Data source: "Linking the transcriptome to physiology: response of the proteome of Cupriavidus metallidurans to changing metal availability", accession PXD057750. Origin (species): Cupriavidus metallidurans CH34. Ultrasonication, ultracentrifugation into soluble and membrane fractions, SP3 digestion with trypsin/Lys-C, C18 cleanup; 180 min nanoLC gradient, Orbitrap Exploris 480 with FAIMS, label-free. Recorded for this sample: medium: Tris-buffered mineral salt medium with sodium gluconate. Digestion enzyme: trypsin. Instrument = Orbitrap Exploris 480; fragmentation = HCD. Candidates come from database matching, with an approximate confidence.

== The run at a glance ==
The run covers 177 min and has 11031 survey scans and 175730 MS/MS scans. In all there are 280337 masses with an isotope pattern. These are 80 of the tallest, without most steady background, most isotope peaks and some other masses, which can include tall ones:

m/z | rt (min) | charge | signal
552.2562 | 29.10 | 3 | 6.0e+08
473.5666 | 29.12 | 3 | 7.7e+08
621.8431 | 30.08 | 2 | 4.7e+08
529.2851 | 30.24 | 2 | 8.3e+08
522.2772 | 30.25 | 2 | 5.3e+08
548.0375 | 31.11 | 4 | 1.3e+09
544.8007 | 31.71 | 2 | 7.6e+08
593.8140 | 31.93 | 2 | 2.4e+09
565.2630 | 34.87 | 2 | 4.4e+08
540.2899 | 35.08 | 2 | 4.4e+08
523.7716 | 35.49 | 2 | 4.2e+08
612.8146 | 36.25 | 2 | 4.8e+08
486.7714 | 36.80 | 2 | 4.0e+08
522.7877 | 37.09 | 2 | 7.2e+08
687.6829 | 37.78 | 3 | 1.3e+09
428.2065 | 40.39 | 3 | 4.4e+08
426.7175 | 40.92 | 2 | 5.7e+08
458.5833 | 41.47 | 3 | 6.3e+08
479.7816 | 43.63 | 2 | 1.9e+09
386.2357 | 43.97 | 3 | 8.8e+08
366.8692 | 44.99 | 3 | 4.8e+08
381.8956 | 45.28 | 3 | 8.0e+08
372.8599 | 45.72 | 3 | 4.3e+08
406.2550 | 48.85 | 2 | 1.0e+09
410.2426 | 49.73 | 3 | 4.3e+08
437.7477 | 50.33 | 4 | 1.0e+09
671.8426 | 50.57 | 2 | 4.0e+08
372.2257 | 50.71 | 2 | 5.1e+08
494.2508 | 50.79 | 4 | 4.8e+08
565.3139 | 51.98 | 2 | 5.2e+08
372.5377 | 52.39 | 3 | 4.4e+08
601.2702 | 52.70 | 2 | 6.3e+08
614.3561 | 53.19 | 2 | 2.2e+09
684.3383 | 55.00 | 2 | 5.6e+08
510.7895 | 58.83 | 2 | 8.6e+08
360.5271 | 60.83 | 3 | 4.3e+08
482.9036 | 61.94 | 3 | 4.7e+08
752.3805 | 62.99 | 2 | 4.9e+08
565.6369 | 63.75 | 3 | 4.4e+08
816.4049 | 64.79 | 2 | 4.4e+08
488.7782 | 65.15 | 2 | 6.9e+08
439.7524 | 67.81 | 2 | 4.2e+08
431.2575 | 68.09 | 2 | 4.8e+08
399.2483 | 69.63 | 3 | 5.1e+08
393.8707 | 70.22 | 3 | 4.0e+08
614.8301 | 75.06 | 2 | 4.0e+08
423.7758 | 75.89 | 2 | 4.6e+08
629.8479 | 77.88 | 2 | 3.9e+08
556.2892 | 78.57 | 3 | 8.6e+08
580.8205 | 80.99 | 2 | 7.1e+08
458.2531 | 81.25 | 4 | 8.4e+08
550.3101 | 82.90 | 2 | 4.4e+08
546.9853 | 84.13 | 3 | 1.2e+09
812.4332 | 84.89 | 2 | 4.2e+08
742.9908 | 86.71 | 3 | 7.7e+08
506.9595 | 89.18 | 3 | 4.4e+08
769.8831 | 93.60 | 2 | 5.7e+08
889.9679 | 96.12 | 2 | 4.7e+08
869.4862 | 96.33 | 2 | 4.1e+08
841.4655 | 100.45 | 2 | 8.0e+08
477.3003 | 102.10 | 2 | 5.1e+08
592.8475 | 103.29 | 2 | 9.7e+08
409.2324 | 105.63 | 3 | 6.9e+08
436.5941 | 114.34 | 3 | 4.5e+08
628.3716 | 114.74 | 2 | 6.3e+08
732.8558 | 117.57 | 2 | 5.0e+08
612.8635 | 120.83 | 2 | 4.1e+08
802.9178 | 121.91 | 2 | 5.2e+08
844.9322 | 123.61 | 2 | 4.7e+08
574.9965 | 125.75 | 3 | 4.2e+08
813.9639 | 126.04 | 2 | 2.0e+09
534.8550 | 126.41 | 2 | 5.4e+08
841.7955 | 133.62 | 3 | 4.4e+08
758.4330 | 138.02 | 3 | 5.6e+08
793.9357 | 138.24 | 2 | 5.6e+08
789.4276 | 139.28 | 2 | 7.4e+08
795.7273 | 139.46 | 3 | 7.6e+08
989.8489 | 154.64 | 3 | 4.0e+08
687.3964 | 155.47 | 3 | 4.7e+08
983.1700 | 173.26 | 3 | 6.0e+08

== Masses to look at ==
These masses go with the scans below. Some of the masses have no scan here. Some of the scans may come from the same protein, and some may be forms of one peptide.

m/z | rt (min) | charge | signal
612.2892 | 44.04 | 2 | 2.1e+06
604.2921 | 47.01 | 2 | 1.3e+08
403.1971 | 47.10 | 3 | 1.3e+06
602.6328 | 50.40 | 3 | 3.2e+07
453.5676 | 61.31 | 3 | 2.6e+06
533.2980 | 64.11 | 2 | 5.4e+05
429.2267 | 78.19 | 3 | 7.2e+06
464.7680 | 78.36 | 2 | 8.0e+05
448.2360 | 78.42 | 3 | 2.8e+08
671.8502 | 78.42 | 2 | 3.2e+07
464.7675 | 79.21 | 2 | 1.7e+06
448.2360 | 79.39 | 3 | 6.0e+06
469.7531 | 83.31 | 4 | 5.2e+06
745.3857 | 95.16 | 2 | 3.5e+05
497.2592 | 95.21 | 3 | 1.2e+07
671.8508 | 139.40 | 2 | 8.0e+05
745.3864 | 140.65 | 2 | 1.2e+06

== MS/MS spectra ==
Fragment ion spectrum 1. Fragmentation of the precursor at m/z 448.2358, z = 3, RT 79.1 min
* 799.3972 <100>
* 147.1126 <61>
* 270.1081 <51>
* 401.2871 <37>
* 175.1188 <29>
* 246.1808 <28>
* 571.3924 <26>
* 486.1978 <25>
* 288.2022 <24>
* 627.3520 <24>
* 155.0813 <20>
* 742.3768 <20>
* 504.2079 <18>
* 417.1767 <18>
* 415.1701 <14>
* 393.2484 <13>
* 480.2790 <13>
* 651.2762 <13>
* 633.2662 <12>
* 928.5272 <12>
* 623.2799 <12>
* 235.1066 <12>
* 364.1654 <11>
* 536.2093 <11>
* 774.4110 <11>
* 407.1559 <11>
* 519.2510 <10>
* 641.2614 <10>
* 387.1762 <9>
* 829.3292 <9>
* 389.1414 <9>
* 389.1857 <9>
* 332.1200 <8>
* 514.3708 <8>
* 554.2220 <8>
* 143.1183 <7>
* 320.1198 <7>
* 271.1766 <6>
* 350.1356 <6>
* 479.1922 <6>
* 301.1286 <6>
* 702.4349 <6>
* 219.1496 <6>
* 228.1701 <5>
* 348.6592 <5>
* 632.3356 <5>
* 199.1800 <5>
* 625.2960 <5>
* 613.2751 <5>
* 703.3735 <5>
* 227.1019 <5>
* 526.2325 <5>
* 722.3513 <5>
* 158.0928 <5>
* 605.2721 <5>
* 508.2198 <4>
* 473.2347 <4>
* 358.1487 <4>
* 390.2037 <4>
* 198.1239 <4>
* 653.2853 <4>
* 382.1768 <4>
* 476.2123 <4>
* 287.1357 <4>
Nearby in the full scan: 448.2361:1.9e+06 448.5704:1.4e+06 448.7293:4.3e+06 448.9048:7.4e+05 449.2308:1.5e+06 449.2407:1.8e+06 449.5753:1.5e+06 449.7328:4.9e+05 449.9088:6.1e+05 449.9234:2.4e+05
Proposed sequence: GGYHPEMGLLLR (very strong)
Protein: Leucine/isoleucine/valine transporter subunit, periplasmic-binding component of ABC superfamily (livK1, Q1LKG9)
Peaks accounted for:
401.2871 y3+
175.1188 y1+
571.3924 y5+
288.2022 y2+
415.1701 b4+
928.5272 y8+
519.2510 b10-H2O++
641.2614 b6+
387.1762 a4+
829.3292 b8+
514.3708 y4+
271.1766 y2-NH3+
702.4349 y6+
613.2751 a6+
158.0928 y1-NH3+
358.1487 int. GYH

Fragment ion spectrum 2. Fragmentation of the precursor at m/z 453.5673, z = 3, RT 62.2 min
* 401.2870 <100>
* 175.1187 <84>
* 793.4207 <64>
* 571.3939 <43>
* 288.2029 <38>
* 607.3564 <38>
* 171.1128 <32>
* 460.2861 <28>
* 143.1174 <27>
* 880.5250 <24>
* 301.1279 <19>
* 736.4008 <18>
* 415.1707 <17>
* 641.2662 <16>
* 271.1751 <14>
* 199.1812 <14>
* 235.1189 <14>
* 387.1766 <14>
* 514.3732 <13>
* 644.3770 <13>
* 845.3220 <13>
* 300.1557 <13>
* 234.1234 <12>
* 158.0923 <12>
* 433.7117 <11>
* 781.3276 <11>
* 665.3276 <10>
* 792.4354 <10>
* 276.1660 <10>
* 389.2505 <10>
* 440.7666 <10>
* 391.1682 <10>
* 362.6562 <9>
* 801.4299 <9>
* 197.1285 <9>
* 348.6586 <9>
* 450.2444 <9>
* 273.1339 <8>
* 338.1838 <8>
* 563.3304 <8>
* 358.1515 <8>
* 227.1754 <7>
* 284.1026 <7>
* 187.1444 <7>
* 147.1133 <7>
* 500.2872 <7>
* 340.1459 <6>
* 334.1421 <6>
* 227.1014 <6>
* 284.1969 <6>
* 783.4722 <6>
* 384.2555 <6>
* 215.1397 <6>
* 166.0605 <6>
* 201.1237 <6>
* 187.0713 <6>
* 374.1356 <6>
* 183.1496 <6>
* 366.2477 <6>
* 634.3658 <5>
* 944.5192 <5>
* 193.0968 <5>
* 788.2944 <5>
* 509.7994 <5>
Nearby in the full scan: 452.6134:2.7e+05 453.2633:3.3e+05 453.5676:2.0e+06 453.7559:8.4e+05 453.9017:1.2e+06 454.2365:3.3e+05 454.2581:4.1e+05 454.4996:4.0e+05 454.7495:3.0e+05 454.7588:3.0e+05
Compared with scan 1, the neutral mass is about 15.99 Da heavier. The peaks in common include that scan's b4+, b6+, y1+, y2+, y3+, y4+ and y5+. Moved by the same mass: scan 1's b8+ to 845.3220, y8+ to 944.5192.
Proposed sequence: GGYHPEM(+15.99)GLLLR (very strong)
Protein: Leucine/isoleucine/valine transporter subunit, periplasmic-binding component of ABC superfamily (livK1, Q1LKG9)
Peaks accounted for:
401.2870 y3+
175.1187 y1+
571.3939 y5+
288.2029 y2+
880.5250 y8-CH4SO+
415.1707 b4+
641.2662 b6+
271.1751 y2-NH3+
387.1766 a4+
514.3732 y4+
845.3220 b8+
158.0923 y1-NH3+
781.3276 b8-CH4SO+
358.1515 int. GYH
284.1969 int. GLL
783.4722 y7-CH4SO+
384.2555 y3-NH3+
374.1356 int. PEM(+15.99)
944.5192 y8+
788.2944 b7+

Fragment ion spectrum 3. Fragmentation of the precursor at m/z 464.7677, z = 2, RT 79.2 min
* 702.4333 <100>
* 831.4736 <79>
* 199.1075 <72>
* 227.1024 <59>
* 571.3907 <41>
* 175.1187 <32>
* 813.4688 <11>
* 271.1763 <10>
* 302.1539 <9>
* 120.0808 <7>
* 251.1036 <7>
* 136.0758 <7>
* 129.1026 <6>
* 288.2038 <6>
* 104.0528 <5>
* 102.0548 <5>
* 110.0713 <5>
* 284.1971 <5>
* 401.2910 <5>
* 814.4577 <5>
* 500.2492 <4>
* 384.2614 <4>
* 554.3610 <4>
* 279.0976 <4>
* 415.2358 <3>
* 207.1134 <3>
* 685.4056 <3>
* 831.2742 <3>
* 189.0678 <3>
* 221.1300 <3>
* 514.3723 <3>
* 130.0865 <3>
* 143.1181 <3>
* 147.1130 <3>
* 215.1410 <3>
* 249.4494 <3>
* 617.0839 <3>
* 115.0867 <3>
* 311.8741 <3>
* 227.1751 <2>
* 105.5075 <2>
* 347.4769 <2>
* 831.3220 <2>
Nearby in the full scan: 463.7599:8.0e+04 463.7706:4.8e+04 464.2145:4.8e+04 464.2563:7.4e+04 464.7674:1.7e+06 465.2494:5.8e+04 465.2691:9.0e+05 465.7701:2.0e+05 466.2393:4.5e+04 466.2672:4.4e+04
Compared with scan 1, this peptide measures about 414.16 Da lighter. Recurring here: that scan's y1+, y2+, y3+, y4+, y5+ and y6+. Moved by the same mass: scan 1's b6+ to 227.1024 (b2+ here).
Proposed sequence: PEMGLLLR (very strong)
Protein: Leucine/isoleucine/valine transporter subunit, periplasmic-binding component of ABC superfamily (livK1, Q1LKG9)
Peaks accounted for:
702.4333 y6+
831.4736 y7+
199.1075 a2+
227.1024 b2+
571.3907 y5+
175.1187 y1+
813.4688 y7-H2O+
271.1763 y2-NH3+
302.1539 int. MGL
288.2038 y2+
104.0528 Imm-M
102.0548 Imm-E
284.1971 int. GLL
401.2910 y3+
814.4577 y7-NH3+
384.2614 y3-NH3+
554.3610 y5-NH3+
415.2358 int. MGLL
685.4056 y6-NH3+
189.0678 int. MG
514.3723 y4+
227.1751 int. LL

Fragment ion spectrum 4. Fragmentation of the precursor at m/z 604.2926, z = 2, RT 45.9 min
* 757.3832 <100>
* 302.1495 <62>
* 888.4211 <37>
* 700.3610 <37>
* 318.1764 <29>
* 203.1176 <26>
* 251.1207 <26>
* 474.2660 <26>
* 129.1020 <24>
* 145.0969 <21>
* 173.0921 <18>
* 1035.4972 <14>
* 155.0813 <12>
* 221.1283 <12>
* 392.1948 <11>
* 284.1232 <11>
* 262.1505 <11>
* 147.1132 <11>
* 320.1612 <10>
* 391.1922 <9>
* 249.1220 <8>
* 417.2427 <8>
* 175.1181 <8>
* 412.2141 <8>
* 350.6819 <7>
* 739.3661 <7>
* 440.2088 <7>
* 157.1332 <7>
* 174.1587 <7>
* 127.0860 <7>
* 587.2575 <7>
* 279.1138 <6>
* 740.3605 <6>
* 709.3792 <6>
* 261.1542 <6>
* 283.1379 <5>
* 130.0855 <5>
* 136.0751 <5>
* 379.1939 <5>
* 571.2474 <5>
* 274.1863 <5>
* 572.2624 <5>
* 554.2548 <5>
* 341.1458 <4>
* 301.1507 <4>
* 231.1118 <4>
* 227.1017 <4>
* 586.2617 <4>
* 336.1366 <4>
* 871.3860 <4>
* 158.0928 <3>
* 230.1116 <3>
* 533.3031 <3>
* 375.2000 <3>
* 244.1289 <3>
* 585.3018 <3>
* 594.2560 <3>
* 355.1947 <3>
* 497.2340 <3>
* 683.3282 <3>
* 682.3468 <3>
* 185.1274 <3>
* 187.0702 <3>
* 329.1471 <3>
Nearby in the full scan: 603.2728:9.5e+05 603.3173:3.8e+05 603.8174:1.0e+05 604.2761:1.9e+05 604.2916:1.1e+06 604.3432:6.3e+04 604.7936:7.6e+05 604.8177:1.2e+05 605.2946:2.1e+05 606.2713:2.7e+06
Proposed sequence: ATFMGPEGVGNK (very strong)
Protein: Leucine/isoleucine/valine transporter subunit, periplasmic-binding component of ABC superfamily (livK1, Q1LKG9)
Peaks accounted for:
757.3832 y8+
302.1495 b3-H2O+
888.4211 y9+
700.3610 y7+
318.1764 y3+
251.1207 int. FM-CO
474.2660 y5+
129.1020 y1-H2O+
145.0969 a2+
173.0921 b2+
1035.4972 y10+
155.0813 b2-H2O+
221.1283 int. TF-CO
284.1232 int. GPE
147.1132 y1+
320.1612 b3+
249.1220 int. TF
417.2427 y4+
350.6819 y7++
739.3661 y8-H2O+
587.2575 b6-H2O+
279.1138 int. FM
740.3605 y8-NH3+
261.1542 y2+
130.0855 y1-NH3+
379.1939 y8++
554.2548 int. PEGVGN
341.1458 int. GPEG
301.1507 y3-NH3+
231.1118 int. TF-H2O
227.1017 int. PE
336.1366 int. FMG
871.3860 y9-NH3+
244.1289 y2-NH3+
585.3018 y6-H2O+
683.3282 y7-NH3+
682.3468 y7-H2O+
187.0702 int. EG

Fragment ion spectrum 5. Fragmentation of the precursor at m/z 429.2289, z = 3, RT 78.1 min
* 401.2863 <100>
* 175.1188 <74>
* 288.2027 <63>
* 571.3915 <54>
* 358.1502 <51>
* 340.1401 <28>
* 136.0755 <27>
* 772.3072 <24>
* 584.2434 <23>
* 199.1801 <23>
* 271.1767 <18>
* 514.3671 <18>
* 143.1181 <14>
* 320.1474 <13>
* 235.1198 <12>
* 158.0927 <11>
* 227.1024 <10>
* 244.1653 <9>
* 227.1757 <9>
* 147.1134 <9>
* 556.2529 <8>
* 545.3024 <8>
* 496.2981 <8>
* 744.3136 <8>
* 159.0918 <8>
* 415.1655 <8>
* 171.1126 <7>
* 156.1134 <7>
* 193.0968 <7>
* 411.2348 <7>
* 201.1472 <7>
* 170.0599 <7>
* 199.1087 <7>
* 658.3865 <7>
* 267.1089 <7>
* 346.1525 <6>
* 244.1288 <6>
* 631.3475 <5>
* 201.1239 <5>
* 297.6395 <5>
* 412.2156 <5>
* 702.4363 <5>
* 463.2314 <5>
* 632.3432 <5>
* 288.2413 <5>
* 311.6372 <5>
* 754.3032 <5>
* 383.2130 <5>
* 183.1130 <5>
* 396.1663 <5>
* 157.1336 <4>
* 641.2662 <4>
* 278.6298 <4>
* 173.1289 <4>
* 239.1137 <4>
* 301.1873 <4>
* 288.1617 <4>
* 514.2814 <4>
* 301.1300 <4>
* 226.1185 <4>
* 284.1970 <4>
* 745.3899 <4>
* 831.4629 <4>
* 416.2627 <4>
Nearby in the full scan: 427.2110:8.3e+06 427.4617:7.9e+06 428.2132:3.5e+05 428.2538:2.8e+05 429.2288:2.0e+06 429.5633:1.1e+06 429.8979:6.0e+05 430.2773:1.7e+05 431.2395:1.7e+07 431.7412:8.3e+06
Against scan 1, this peptide measures about 57.02 Da lighter. The peaks in common include that scan's y1+, y2+, y3+, y4+, y5+ and y6+. Moved by the same mass: scan 1's b4+ to 358.1502 (b3+ here), b6+ to 584.2434 (b5+ here), b8+ to 772.3072 (b7+ here).
Proposed sequence: GYHPEMGLLLR (very strong)
Protein: Leucine/isoleucine/valine transporter subunit, periplasmic-binding component of ABC superfamily (livK1, Q1LKG9)
Peaks accounted for:
401.2863 y3+
175.1188 y1+
288.2027 y2+
571.3915 y5+
358.1502 b3+
340.1401 b3-H2O+
136.0755 Imm-Y
772.3072 b7+
584.2434 b5+
199.1801 int. LL-CO
271.1767 y2-NH3+
514.3671 y4+
143.1181 int. GL-CO
235.1198 int. HP
158.0927 y1-NH3+
227.1024 int. PE
227.1757 int. LL
556.2529 a5+
744.3136 a7+
415.1655 int. PEMG
171.1126 int. GL
193.0968 a2+
201.1472 y3++
199.1087 int. PE-CO
702.4363 y6+
754.3032 b7-H2O+
301.1300 int. YH
284.1970 int. GLL

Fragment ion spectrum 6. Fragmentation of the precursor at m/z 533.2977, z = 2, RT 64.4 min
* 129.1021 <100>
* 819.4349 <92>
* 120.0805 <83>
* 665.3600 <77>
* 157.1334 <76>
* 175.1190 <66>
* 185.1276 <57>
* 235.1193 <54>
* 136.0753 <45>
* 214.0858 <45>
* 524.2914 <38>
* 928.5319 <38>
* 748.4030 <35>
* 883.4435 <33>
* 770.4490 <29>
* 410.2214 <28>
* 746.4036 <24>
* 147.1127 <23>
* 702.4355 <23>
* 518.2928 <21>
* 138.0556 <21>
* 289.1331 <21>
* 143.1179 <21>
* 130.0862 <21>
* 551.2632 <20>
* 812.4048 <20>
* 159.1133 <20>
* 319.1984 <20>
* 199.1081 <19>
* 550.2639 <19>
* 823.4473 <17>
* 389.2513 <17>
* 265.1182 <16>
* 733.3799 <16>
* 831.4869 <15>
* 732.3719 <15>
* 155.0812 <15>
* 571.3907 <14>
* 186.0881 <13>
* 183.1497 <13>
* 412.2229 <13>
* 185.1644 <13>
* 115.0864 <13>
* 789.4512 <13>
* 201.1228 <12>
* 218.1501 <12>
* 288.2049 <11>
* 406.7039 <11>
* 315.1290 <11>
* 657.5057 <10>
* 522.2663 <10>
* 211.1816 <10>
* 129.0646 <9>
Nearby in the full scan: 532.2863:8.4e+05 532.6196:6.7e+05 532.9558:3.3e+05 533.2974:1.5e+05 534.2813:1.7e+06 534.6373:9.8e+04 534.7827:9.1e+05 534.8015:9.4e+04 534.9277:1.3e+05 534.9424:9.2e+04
Against scan 3, this peptide measures about 137.06 Da heavier. The peaks in common include that scan's y1+, y2+, y5+, y6+ and y7+.
Proposed sequence: HPEMGLLLR (very strong)
Protein: Leucine/isoleucine/valine transporter subunit, periplasmic-binding component of ABC superfamily (livK1, Q1LKG9)
Peaks accounted for:
175.1190 y1+
235.1193 b2+
524.2914 precursor-H2O++
928.5319 y8+
702.4355 y6+
831.4869 y7+
571.3907 y5+
288.2049 y2+

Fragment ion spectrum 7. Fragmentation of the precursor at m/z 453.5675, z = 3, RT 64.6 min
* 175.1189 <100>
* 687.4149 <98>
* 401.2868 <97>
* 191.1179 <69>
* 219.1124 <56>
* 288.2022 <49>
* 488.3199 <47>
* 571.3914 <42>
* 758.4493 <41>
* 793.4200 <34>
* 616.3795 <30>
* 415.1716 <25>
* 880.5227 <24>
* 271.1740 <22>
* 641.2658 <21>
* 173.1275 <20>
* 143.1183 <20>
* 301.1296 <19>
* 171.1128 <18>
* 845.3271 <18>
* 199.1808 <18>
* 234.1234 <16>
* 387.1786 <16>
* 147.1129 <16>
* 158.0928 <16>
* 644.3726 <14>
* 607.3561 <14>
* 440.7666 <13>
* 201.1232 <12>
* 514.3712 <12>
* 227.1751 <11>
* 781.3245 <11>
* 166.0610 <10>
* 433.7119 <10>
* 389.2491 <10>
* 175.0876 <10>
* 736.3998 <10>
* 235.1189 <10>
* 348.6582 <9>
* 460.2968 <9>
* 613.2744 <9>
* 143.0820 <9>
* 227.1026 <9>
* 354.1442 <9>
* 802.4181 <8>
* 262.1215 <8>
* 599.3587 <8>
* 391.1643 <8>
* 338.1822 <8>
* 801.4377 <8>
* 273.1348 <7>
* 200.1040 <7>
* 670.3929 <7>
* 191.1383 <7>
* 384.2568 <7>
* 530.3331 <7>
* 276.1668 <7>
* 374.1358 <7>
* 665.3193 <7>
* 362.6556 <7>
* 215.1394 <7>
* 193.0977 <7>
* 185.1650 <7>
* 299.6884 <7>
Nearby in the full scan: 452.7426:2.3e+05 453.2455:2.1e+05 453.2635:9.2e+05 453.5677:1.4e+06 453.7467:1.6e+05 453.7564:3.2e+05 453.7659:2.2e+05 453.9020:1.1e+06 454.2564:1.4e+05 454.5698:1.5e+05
The same precursor as scan 2, but 2 min later. Recurring here: scan 2's b4+, b6+, b8+, y1+, y2+, y3+, y4+ and y5+.
Proposed sequence: GGYHPEM(+15.99)GLLLR (very strong)
Protein: Leucine/isoleucine/valine transporter subunit, periplasmic-binding component of ABC superfamily (livK1, Q1LKG9)
Peaks accounted for:
175.1189 y1+
401.2868 y3+
288.2022 y2+
571.3914 y5+
415.1716 b4+
880.5227 y8-CH4SO+
271.1740 y2-NH3+
641.2658 b6+
845.3271 b8+
387.1786 a4+
158.0928 y1-NH3+
514.3712 y4+
781.3245 b8-CH4SO+
613.2744 a6+
384.2568 y3-NH3+
374.1358 int. PEM(+15.99)

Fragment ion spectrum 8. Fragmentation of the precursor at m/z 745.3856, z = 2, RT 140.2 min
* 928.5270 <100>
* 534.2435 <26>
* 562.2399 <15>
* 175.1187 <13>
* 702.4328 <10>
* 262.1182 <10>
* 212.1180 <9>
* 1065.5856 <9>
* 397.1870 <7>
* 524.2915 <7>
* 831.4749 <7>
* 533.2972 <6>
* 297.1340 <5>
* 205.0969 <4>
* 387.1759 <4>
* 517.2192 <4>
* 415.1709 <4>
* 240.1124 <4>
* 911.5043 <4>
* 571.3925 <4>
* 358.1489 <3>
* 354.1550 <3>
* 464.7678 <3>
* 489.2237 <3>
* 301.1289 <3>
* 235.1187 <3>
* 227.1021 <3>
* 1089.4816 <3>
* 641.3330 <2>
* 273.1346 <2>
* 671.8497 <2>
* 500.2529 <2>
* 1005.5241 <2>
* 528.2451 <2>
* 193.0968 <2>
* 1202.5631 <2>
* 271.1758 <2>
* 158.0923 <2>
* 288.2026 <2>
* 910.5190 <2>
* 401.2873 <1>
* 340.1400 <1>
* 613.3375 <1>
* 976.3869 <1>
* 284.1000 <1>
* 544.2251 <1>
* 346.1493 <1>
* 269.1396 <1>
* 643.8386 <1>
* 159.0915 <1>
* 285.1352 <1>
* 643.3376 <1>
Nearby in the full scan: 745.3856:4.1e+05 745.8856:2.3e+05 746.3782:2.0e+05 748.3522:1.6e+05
Relative to scan 1, this peptide measures about 147.07 Da heavier. The peaks in common include scan 1's y1+, y2+, y3+, y5+, y6+ and y8+. Shifted by that mass: that scan's b4+ to 562.2399 (b5+ here).
Proposed sequence: FGGYHPEMGLLLR (very strong)
Protein: Leucine/isoleucine/valine transporter subunit, periplasmic-binding component of ABC superfamily (livK1, Q1LKG9)
Peaks accounted for:
928.5270 y8+
534.2435 a5+
562.2399 b5+
175.1187 y1+
702.4328 y6+
262.1182 b3+
1065.5856 y9+
524.2915 y9-H2O++
831.4749 y7+
533.2972 y9++
205.0969 b2+
415.1709 int. GGYH
911.5043 y8-NH3+
571.3925 y5+
358.1489 int. GYH
464.7678 y8++
301.1289 int. YH
235.1187 int. HP
227.1021 int. PE
1089.4816 b10+
641.3330 int. PEMGLL
273.1346 int. YH-CO
671.8497 y12++
528.2451 int. PEMGL
1202.5631 b11+
271.1758 y2-NH3+
158.0923 y1-NH3+
288.2026 y2+
910.5190 y8-H2O+
401.2873 y3+
544.2251 b5-H2O+
643.8386 y11++ isotope
643.3376 y11++

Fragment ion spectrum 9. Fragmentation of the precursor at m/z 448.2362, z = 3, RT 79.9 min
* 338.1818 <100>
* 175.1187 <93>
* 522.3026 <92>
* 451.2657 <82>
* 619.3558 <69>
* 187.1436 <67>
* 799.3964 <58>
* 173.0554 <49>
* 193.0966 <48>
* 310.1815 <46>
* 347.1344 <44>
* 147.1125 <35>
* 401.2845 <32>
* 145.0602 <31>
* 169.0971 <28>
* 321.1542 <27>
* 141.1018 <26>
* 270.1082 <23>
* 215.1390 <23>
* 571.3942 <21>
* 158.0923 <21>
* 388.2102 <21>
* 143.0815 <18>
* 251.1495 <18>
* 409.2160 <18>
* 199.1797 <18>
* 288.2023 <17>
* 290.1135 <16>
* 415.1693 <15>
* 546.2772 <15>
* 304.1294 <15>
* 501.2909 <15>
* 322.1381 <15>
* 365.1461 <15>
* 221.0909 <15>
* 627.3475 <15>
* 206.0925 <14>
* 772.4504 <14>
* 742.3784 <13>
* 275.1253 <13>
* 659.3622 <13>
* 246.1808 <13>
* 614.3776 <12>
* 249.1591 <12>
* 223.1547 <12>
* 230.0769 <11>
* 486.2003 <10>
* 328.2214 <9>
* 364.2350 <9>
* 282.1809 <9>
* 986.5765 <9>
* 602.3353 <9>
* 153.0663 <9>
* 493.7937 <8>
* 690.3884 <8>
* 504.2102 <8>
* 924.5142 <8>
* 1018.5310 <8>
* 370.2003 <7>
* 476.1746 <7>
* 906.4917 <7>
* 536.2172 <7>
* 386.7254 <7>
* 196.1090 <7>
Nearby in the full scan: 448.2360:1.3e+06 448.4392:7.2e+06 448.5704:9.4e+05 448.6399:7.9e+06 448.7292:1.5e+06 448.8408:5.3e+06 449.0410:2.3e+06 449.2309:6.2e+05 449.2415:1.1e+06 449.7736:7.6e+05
The same precursor as scan 1. Recurring here: that scan's b4+, y1+, y2+, y3+ and y5+.
Proposed sequence: GGYHPEMGLLLR (moderate)
Protein: Leucine/isoleucine/valine transporter subunit, periplasmic-binding component of ABC superfamily (livK1, Q1LKG9), if the peptide is right
Peaks accounted for:
175.1187 y1+
401.2845 y3+
571.3942 y5+
158.0923 y1-NH3+
288.2023 y2+
415.1693 b4+

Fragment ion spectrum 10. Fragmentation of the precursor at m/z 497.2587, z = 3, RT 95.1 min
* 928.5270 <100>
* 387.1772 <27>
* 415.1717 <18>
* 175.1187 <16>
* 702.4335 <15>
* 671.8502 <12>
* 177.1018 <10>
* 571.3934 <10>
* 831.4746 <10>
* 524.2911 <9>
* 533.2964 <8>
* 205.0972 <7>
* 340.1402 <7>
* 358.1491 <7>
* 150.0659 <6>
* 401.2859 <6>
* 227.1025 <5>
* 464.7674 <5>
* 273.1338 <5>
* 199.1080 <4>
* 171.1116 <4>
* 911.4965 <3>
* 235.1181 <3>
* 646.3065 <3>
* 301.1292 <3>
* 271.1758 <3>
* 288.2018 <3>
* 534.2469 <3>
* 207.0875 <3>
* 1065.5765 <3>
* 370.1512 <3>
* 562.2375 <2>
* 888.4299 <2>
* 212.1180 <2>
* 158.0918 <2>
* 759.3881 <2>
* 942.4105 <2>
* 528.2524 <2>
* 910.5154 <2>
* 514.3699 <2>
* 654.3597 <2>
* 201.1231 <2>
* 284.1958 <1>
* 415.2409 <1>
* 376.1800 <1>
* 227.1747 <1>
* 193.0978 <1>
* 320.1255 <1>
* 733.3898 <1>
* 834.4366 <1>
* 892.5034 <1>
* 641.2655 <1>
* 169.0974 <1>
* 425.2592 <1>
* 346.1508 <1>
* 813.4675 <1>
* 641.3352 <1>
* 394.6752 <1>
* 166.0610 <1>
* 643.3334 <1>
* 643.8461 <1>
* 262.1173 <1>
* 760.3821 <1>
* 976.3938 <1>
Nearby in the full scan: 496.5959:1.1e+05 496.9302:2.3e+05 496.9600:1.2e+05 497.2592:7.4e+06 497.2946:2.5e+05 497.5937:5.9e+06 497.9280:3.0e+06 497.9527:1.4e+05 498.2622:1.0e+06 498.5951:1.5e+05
Same neutral mass as scan 8, in a different charge state, but 45 min earlier. The peaks in common include that scan's y6+, y7+, y8+, y8++, y9+, y9++, y11++ and y12++.
Proposed sequence: FGGYHPEMGLLLR (very strong)
Protein: Leucine/isoleucine/valine transporter subunit, periplasmic-binding component of ABC superfamily (livK1, Q1LKG9)
Peaks accounted for:
928.5270 y8+
415.1717 int. GGYH
175.1187 y1+
702.4335 y6+
671.8502 y12++
177.1018 a2+
571.3934 y5+
831.4746 y7+
524.2911 y9-H2O++
533.2964 y9++
205.0972 b2+
358.1491 int. GYH
401.2859 y3+
227.1025 int. PE
464.7674 y8++
273.1338 int. YH-CO
199.1080 int. PE-CO
171.1116 int. GL
911.4965 y8-NH3+
235.1181 int. HP
301.1292 int. YH
271.1758 y2-NH3+
288.2018 y2+
534.2469 a5+
1065.5765 y9+
562.2375 b5+
158.0918 y1-NH3+
910.5154 y8-H2O+
514.3699 y4+
284.1958 int. GLL
227.1747 int. LL
813.4675 y7-H2O+
641.3352 int. PEMGLL
394.6752 b7++
643.3334 y11++
262.1173 b3+
976.3938 b9+

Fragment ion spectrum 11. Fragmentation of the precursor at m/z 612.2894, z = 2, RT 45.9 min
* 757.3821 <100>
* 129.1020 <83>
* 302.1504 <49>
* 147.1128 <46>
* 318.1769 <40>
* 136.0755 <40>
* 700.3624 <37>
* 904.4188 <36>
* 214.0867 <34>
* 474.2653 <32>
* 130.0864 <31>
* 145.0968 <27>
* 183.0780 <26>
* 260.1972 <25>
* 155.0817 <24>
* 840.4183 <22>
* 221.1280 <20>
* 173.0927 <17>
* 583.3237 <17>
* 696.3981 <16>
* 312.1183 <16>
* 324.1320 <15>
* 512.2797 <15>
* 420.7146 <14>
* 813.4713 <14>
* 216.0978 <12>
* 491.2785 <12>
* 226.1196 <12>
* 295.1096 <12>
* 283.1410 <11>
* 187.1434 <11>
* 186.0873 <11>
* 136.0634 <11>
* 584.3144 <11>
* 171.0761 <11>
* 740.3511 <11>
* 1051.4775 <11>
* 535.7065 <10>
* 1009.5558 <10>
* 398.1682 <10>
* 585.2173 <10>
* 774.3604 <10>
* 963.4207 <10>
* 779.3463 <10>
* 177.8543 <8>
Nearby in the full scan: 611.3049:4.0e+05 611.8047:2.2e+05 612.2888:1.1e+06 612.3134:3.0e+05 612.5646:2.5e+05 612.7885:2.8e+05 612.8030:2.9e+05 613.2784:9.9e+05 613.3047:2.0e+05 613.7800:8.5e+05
Against scan 4, the neutral mass is about 15.99 Da heavier. The peaks in common include that scan's b2+, y1+, y3+, y5+, y7+ and y8+. Moved by the same mass: scan 4's y9+ to 904.4188, y10+ to 1051.4775.
Proposed sequence: ATFM(+15.99)GPEGVGNK (very strong)
Protein: Leucine/isoleucine/valine transporter subunit, periplasmic-binding component of ABC superfamily (livK1, Q1LKG9)
Peaks accounted for:
757.3821 y8+
129.1020 y1-H2O+
302.1504 b3-H2O+
147.1128 y1+
318.1769 y3+
700.3624 y7+
904.4188 y9+
474.2653 y5+
130.0864 y1-NH3+
145.0968 a2+
155.0817 b2-H2O+
840.4183 y9-CH4SO+
173.0927 b2+
295.1096 int. FM(+15.99)
740.3511 y8-NH3+
1051.4775 y10+
963.4207 b10+

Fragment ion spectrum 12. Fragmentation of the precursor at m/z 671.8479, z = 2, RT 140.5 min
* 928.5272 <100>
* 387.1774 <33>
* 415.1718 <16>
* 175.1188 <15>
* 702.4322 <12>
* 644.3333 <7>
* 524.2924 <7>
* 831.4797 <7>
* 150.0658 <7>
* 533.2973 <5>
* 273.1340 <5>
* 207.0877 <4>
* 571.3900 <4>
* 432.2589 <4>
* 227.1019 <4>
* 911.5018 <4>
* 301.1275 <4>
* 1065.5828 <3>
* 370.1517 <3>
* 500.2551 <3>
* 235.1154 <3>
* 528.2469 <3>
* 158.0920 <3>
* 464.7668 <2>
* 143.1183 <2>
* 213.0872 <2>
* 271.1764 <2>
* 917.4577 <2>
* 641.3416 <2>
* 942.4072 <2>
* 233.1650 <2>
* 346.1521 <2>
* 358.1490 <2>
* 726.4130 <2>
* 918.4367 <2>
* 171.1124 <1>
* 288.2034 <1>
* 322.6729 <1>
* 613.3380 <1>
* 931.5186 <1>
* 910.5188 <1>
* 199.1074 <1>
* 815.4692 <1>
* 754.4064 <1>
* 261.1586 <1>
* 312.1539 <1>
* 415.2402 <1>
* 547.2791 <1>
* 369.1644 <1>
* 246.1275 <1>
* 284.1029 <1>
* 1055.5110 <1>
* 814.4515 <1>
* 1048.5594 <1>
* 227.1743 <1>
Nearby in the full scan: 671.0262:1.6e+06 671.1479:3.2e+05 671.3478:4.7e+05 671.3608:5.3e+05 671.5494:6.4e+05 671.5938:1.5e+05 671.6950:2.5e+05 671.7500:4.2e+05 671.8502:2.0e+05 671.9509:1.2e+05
The same neutral mass as scan 1, in a different charge state, but 61 min later. Shared peaks include scan 1's b4+, y1+, y2+, y5+, y6+ and y8+.
Proposed sequence: GGYHPEMGLLLR (very strong)
Protein: Leucine/isoleucine/valine transporter subunit, periplasmic-binding component of ABC superfamily (livK1, Q1LKG9)
Peaks accounted for:
928.5272 y8+
387.1774 a4+
415.1718 b4+
175.1188 y1+
702.4322 y6+
524.2924 y9-H2O++
831.4797 y7+
533.2973 y9++
273.1340 int. YH-CO
571.3900 y5+
227.1019 int. PE
911.5018 y8-NH3+
301.1275 int. YH
1065.5828 y9+
528.2469 b10++
158.0920 y1-NH3+
464.7668 y8++
143.1183 int. GL-CO
271.1764 y2-NH3+
942.4072 b9+
358.1490 int. GYH
171.1124 int. GL
288.2034 y2+
910.5188 y8-H2O+
199.1074 int. PE-CO
415.2402 int. MGLL
1055.5110 b10+
814.4515 y7-NH3+
1048.5594 y9-NH3+
227.1743 int. LL

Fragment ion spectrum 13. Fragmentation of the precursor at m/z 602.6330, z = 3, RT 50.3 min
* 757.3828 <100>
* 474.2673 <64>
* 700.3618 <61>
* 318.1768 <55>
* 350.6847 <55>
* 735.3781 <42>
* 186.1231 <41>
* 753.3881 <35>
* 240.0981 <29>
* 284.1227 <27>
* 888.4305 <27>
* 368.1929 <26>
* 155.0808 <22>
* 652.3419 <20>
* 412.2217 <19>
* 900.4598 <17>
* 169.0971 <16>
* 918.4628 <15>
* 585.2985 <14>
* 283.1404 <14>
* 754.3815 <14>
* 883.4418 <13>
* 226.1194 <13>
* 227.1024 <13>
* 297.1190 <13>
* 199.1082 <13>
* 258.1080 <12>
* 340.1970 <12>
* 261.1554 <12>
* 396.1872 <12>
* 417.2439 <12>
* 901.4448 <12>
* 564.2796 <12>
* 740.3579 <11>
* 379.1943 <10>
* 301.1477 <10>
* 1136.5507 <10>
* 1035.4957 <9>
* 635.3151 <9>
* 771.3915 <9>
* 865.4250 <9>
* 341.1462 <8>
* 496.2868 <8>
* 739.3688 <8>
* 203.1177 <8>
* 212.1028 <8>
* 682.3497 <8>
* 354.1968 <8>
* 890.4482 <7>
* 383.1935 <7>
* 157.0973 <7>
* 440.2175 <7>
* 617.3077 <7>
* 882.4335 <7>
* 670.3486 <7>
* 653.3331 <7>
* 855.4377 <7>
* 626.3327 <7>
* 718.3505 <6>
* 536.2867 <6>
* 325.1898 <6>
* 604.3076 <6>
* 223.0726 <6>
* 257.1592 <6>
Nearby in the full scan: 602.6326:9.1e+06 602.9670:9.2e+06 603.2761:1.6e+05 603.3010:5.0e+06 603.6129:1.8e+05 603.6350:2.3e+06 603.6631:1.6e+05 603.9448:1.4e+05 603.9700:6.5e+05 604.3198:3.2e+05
Relative to scan 4, this peptide measures about 598.31 Da heavier. Recurring here: that scan's y4+, y5+, y7+, y7++, y8+, y8++, y9+ and y10+. Shifted by that mass: scan 4's b2+ to 771.3915 (b7+ here), b3+ to 918.4628 (b8+ here).
Proposed sequence: EQGVK(+57.02)ATFMGPEGVGNK (moderate)
Protein: Leucine/isoleucine/valine transporter subunit, periplasmic-binding component of ABC superfamily (livK1, Q1LKG9), if the peptide is right
Peaks accounted for:
757.3828 y8+
474.2673 y5+
700.3618 y7+
318.1768 y3+
350.6847 y7++
753.3881 b7-H2O+
240.0981 b2-H2O+
284.1227 int. GPE
888.4305 y9+
155.0808 int. GP
652.3419 b6-H2O+
900.4598 b8-H2O+
918.4628 b8+
585.2985 y6-H2O+
754.3815 b7-NH3+
227.1024 int. PE
297.1190 b3-H2O+
199.1082 int. PE-CO
258.1080 b2+
261.1554 y2+
396.1872 b4-H2O+
417.2439 y4+
901.4448 b8-NH3+
740.3579 y8-NH3+
379.1943 y8++
301.1477 y3-NH3+
1136.5507 y11+
1035.4957 y10+
771.3915 b7+
341.1462 int. GPEG
739.3688 y8-H2O+
682.3497 y7-H2O+
383.1935 int. PEGV
157.0973 int. GV
670.3486 b6+
653.3331 b6-NH3+
257.1592 int. K(+57.02)A

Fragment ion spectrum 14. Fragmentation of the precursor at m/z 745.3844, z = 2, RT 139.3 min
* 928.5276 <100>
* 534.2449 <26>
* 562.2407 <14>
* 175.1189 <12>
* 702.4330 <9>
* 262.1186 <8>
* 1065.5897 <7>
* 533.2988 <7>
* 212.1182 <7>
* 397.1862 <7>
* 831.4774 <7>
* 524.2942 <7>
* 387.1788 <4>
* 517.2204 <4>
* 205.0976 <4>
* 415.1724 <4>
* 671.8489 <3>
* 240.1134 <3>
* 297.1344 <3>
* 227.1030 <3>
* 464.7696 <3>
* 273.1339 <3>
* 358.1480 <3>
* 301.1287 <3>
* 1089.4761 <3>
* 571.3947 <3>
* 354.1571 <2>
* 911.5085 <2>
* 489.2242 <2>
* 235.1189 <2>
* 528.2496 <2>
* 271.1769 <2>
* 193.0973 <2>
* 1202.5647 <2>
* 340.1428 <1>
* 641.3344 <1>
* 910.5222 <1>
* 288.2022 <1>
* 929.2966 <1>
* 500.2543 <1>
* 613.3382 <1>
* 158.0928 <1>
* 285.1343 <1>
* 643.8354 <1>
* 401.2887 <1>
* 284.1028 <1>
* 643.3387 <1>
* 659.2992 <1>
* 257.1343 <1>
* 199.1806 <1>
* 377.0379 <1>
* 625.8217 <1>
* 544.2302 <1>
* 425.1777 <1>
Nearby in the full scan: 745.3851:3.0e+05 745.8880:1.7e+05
The same neutral mass as scan 10, at another charge, but 44 min later. Shared peaks include that scan's y6+, y7+, y8+, y8++, y9+, y9++, y11++ and y12++.
Proposed sequence: FGGYHPEMGLLLR (very strong)
Protein: Leucine/isoleucine/valine transporter subunit, periplasmic-binding component of ABC superfamily (livK1, Q1LKG9)
Peaks accounted for:
928.5276 y8+
534.2449 a5+
562.2407 b5+
175.1189 y1+
702.4330 y6+
262.1186 b3+
1065.5897 y9+
533.2988 y9++
397.1862 a4+
831.4774 y7+
524.2942 y9-H2O++
205.0976 b2+
415.1724 int. GGYH
671.8489 y12++
227.1030 int. PE
464.7696 y8++
273.1339 int. YH-CO
358.1480 int. GYH
301.1287 int. YH
1089.4761 b10+
571.3947 y5+
911.5085 y8-NH3+
235.1189 int. HP
528.2496 int. PEMGL
271.1769 y2-NH3+
1202.5647 b11+
641.3344 int. PEMGLL
910.5222 y8-H2O+
288.2022 y2+
158.0928 y1-NH3+
643.8354 y11++ isotope
401.2887 y3+
643.3387 y11++
659.2992 b6+
544.2302 b5-H2O+
425.1777 b4+

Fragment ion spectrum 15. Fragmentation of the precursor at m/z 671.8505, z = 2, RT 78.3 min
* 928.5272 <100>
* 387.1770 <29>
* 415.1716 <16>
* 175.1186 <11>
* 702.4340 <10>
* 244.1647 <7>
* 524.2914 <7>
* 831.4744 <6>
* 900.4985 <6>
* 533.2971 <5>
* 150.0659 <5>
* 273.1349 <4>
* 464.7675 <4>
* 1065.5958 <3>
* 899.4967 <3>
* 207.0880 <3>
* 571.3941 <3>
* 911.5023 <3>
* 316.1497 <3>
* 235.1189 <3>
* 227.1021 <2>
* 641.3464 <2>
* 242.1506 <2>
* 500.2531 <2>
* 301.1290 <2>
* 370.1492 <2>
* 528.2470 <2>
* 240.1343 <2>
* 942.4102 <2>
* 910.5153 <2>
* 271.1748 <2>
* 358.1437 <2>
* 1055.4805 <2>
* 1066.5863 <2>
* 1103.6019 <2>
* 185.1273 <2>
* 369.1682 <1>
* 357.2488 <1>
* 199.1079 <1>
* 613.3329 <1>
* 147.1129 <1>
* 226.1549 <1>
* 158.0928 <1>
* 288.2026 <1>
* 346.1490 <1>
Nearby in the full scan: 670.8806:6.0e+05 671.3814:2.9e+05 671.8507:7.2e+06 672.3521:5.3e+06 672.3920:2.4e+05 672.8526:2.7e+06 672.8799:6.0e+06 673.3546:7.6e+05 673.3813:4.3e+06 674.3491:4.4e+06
The same neutral mass as scan 1, at another charge. The peaks in common include that scan's b4+, y1+, y2+, y5+, y6+ and y8+.
Proposed sequence: GGYHPEMGLLLR (very strong)
Protein: Leucine/isoleucine/valine transporter subunit, periplasmic-binding component of ABC superfamily (livK1, Q1LKG9)
Peaks accounted for:
928.5272 y8+
387.1770 a4+
415.1716 b4+
175.1186 y1+
702.4340 y6+
524.2914 y9-H2O++
831.4744 y7+
533.2971 y9++
273.1349 int. YH-CO
464.7675 y8++
1065.5958 y9+
571.3941 y5+
911.5023 y8-NH3+
235.1189 int. HP
227.1021 int. PE
301.1290 int. YH
528.2470 b10++
942.4102 b9+
910.5153 y8-H2O+
271.1748 y2-NH3+
358.1437 int. PEM
199.1079 int. PE-CO
158.0928 y1-NH3+
288.2026 y2+

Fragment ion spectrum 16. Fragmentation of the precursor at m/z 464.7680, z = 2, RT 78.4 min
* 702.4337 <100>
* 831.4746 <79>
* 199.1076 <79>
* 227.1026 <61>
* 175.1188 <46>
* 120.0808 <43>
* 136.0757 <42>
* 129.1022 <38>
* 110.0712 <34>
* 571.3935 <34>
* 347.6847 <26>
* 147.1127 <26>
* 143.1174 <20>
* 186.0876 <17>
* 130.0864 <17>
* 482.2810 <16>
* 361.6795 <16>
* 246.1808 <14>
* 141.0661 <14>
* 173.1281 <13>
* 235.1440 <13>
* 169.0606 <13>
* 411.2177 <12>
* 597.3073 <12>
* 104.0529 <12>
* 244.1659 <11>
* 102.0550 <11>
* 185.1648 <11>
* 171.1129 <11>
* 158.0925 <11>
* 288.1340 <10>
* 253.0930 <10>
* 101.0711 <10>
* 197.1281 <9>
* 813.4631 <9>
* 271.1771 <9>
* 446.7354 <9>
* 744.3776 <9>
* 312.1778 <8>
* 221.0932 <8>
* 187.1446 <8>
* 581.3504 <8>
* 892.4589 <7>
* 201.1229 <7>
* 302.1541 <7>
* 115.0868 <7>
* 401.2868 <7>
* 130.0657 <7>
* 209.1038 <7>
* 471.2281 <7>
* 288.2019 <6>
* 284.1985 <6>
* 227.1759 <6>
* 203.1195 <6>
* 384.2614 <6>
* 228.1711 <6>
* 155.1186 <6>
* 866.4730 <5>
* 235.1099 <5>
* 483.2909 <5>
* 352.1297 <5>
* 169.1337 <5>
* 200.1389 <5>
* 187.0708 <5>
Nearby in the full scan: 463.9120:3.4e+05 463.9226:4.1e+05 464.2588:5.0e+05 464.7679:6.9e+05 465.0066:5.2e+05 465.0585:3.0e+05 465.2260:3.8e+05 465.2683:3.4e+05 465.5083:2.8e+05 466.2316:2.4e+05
Same precursor as scan 3. The peaks in common include that scan's b2+, y1+, y2+, y3+, y5+, y6+ and y7+.
Proposed sequence: PEMGLLLR (very strong)
Protein: Leucine/isoleucine/valine transporter subunit, periplasmic-binding component of ABC superfamily (livK1, Q1LKG9)
Peaks accounted for:
702.4337 y6+
831.4746 y7+
199.1076 a2+
227.1026 b2+
175.1188 y1+
571.3935 y5+
143.1174 int. GL-CO
104.0529 Imm-M
102.0550 Imm-E
171.1129 int. GL
158.0925 y1-NH3+
813.4631 y7-H2O+
271.1771 y2-NH3+
302.1541 int. MGL
401.2868 y3+
288.2019 y2+
284.1985 int. GLL
227.1759 int. LL
384.2614 y3-NH3+

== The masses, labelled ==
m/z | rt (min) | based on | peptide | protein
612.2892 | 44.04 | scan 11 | ATFM(+15.99)GPEGVGNK | livK1
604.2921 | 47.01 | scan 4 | ATFMGPEGVGNK | livK1
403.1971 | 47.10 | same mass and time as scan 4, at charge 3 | ATFMGPEGVGNK | livK1
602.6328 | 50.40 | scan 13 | EQGVK(+57.02)ATFMGPEGVGNK (uncertain) | livK1, if the peptide is right
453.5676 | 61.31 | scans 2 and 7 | GGYHPEM(+15.99)GLLLR | livK1
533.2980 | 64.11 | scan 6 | HPEMGLLLR | livK1
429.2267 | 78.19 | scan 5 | GYHPEMGLLLR | livK1
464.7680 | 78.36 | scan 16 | PEMGLLLR | livK1
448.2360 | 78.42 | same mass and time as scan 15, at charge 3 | GGYHPEMGLLLR | livK1
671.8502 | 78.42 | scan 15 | GGYHPEMGLLLR | livK1
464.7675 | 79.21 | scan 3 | PEMGLLLR | livK1
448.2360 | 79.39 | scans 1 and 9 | GGYHPEMGLLLR | livK1
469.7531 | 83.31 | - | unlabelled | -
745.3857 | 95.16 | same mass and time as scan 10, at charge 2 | FGGYHPEMGLLLR | livK1
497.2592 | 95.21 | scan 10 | FGGYHPEMGLLLR | livK1
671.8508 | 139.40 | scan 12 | GGYHPEMGLLLR | livK1
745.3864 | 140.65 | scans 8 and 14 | FGGYHPEMGLLLR | livK1

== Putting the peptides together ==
- Scans 1, 2, 3, 4, 5, 6, 7, 8, 10, 11, 12, 14, 15 and 16: 6 peptides of Leucine/isoleucine/valine transporter subunit, periplasmic-binding component of ABC superfamily (livK1, Q1LKG9). These scans cover residues 228-240 and 249-260 of its 375 residues. Scans 9 and 13 may belong here too.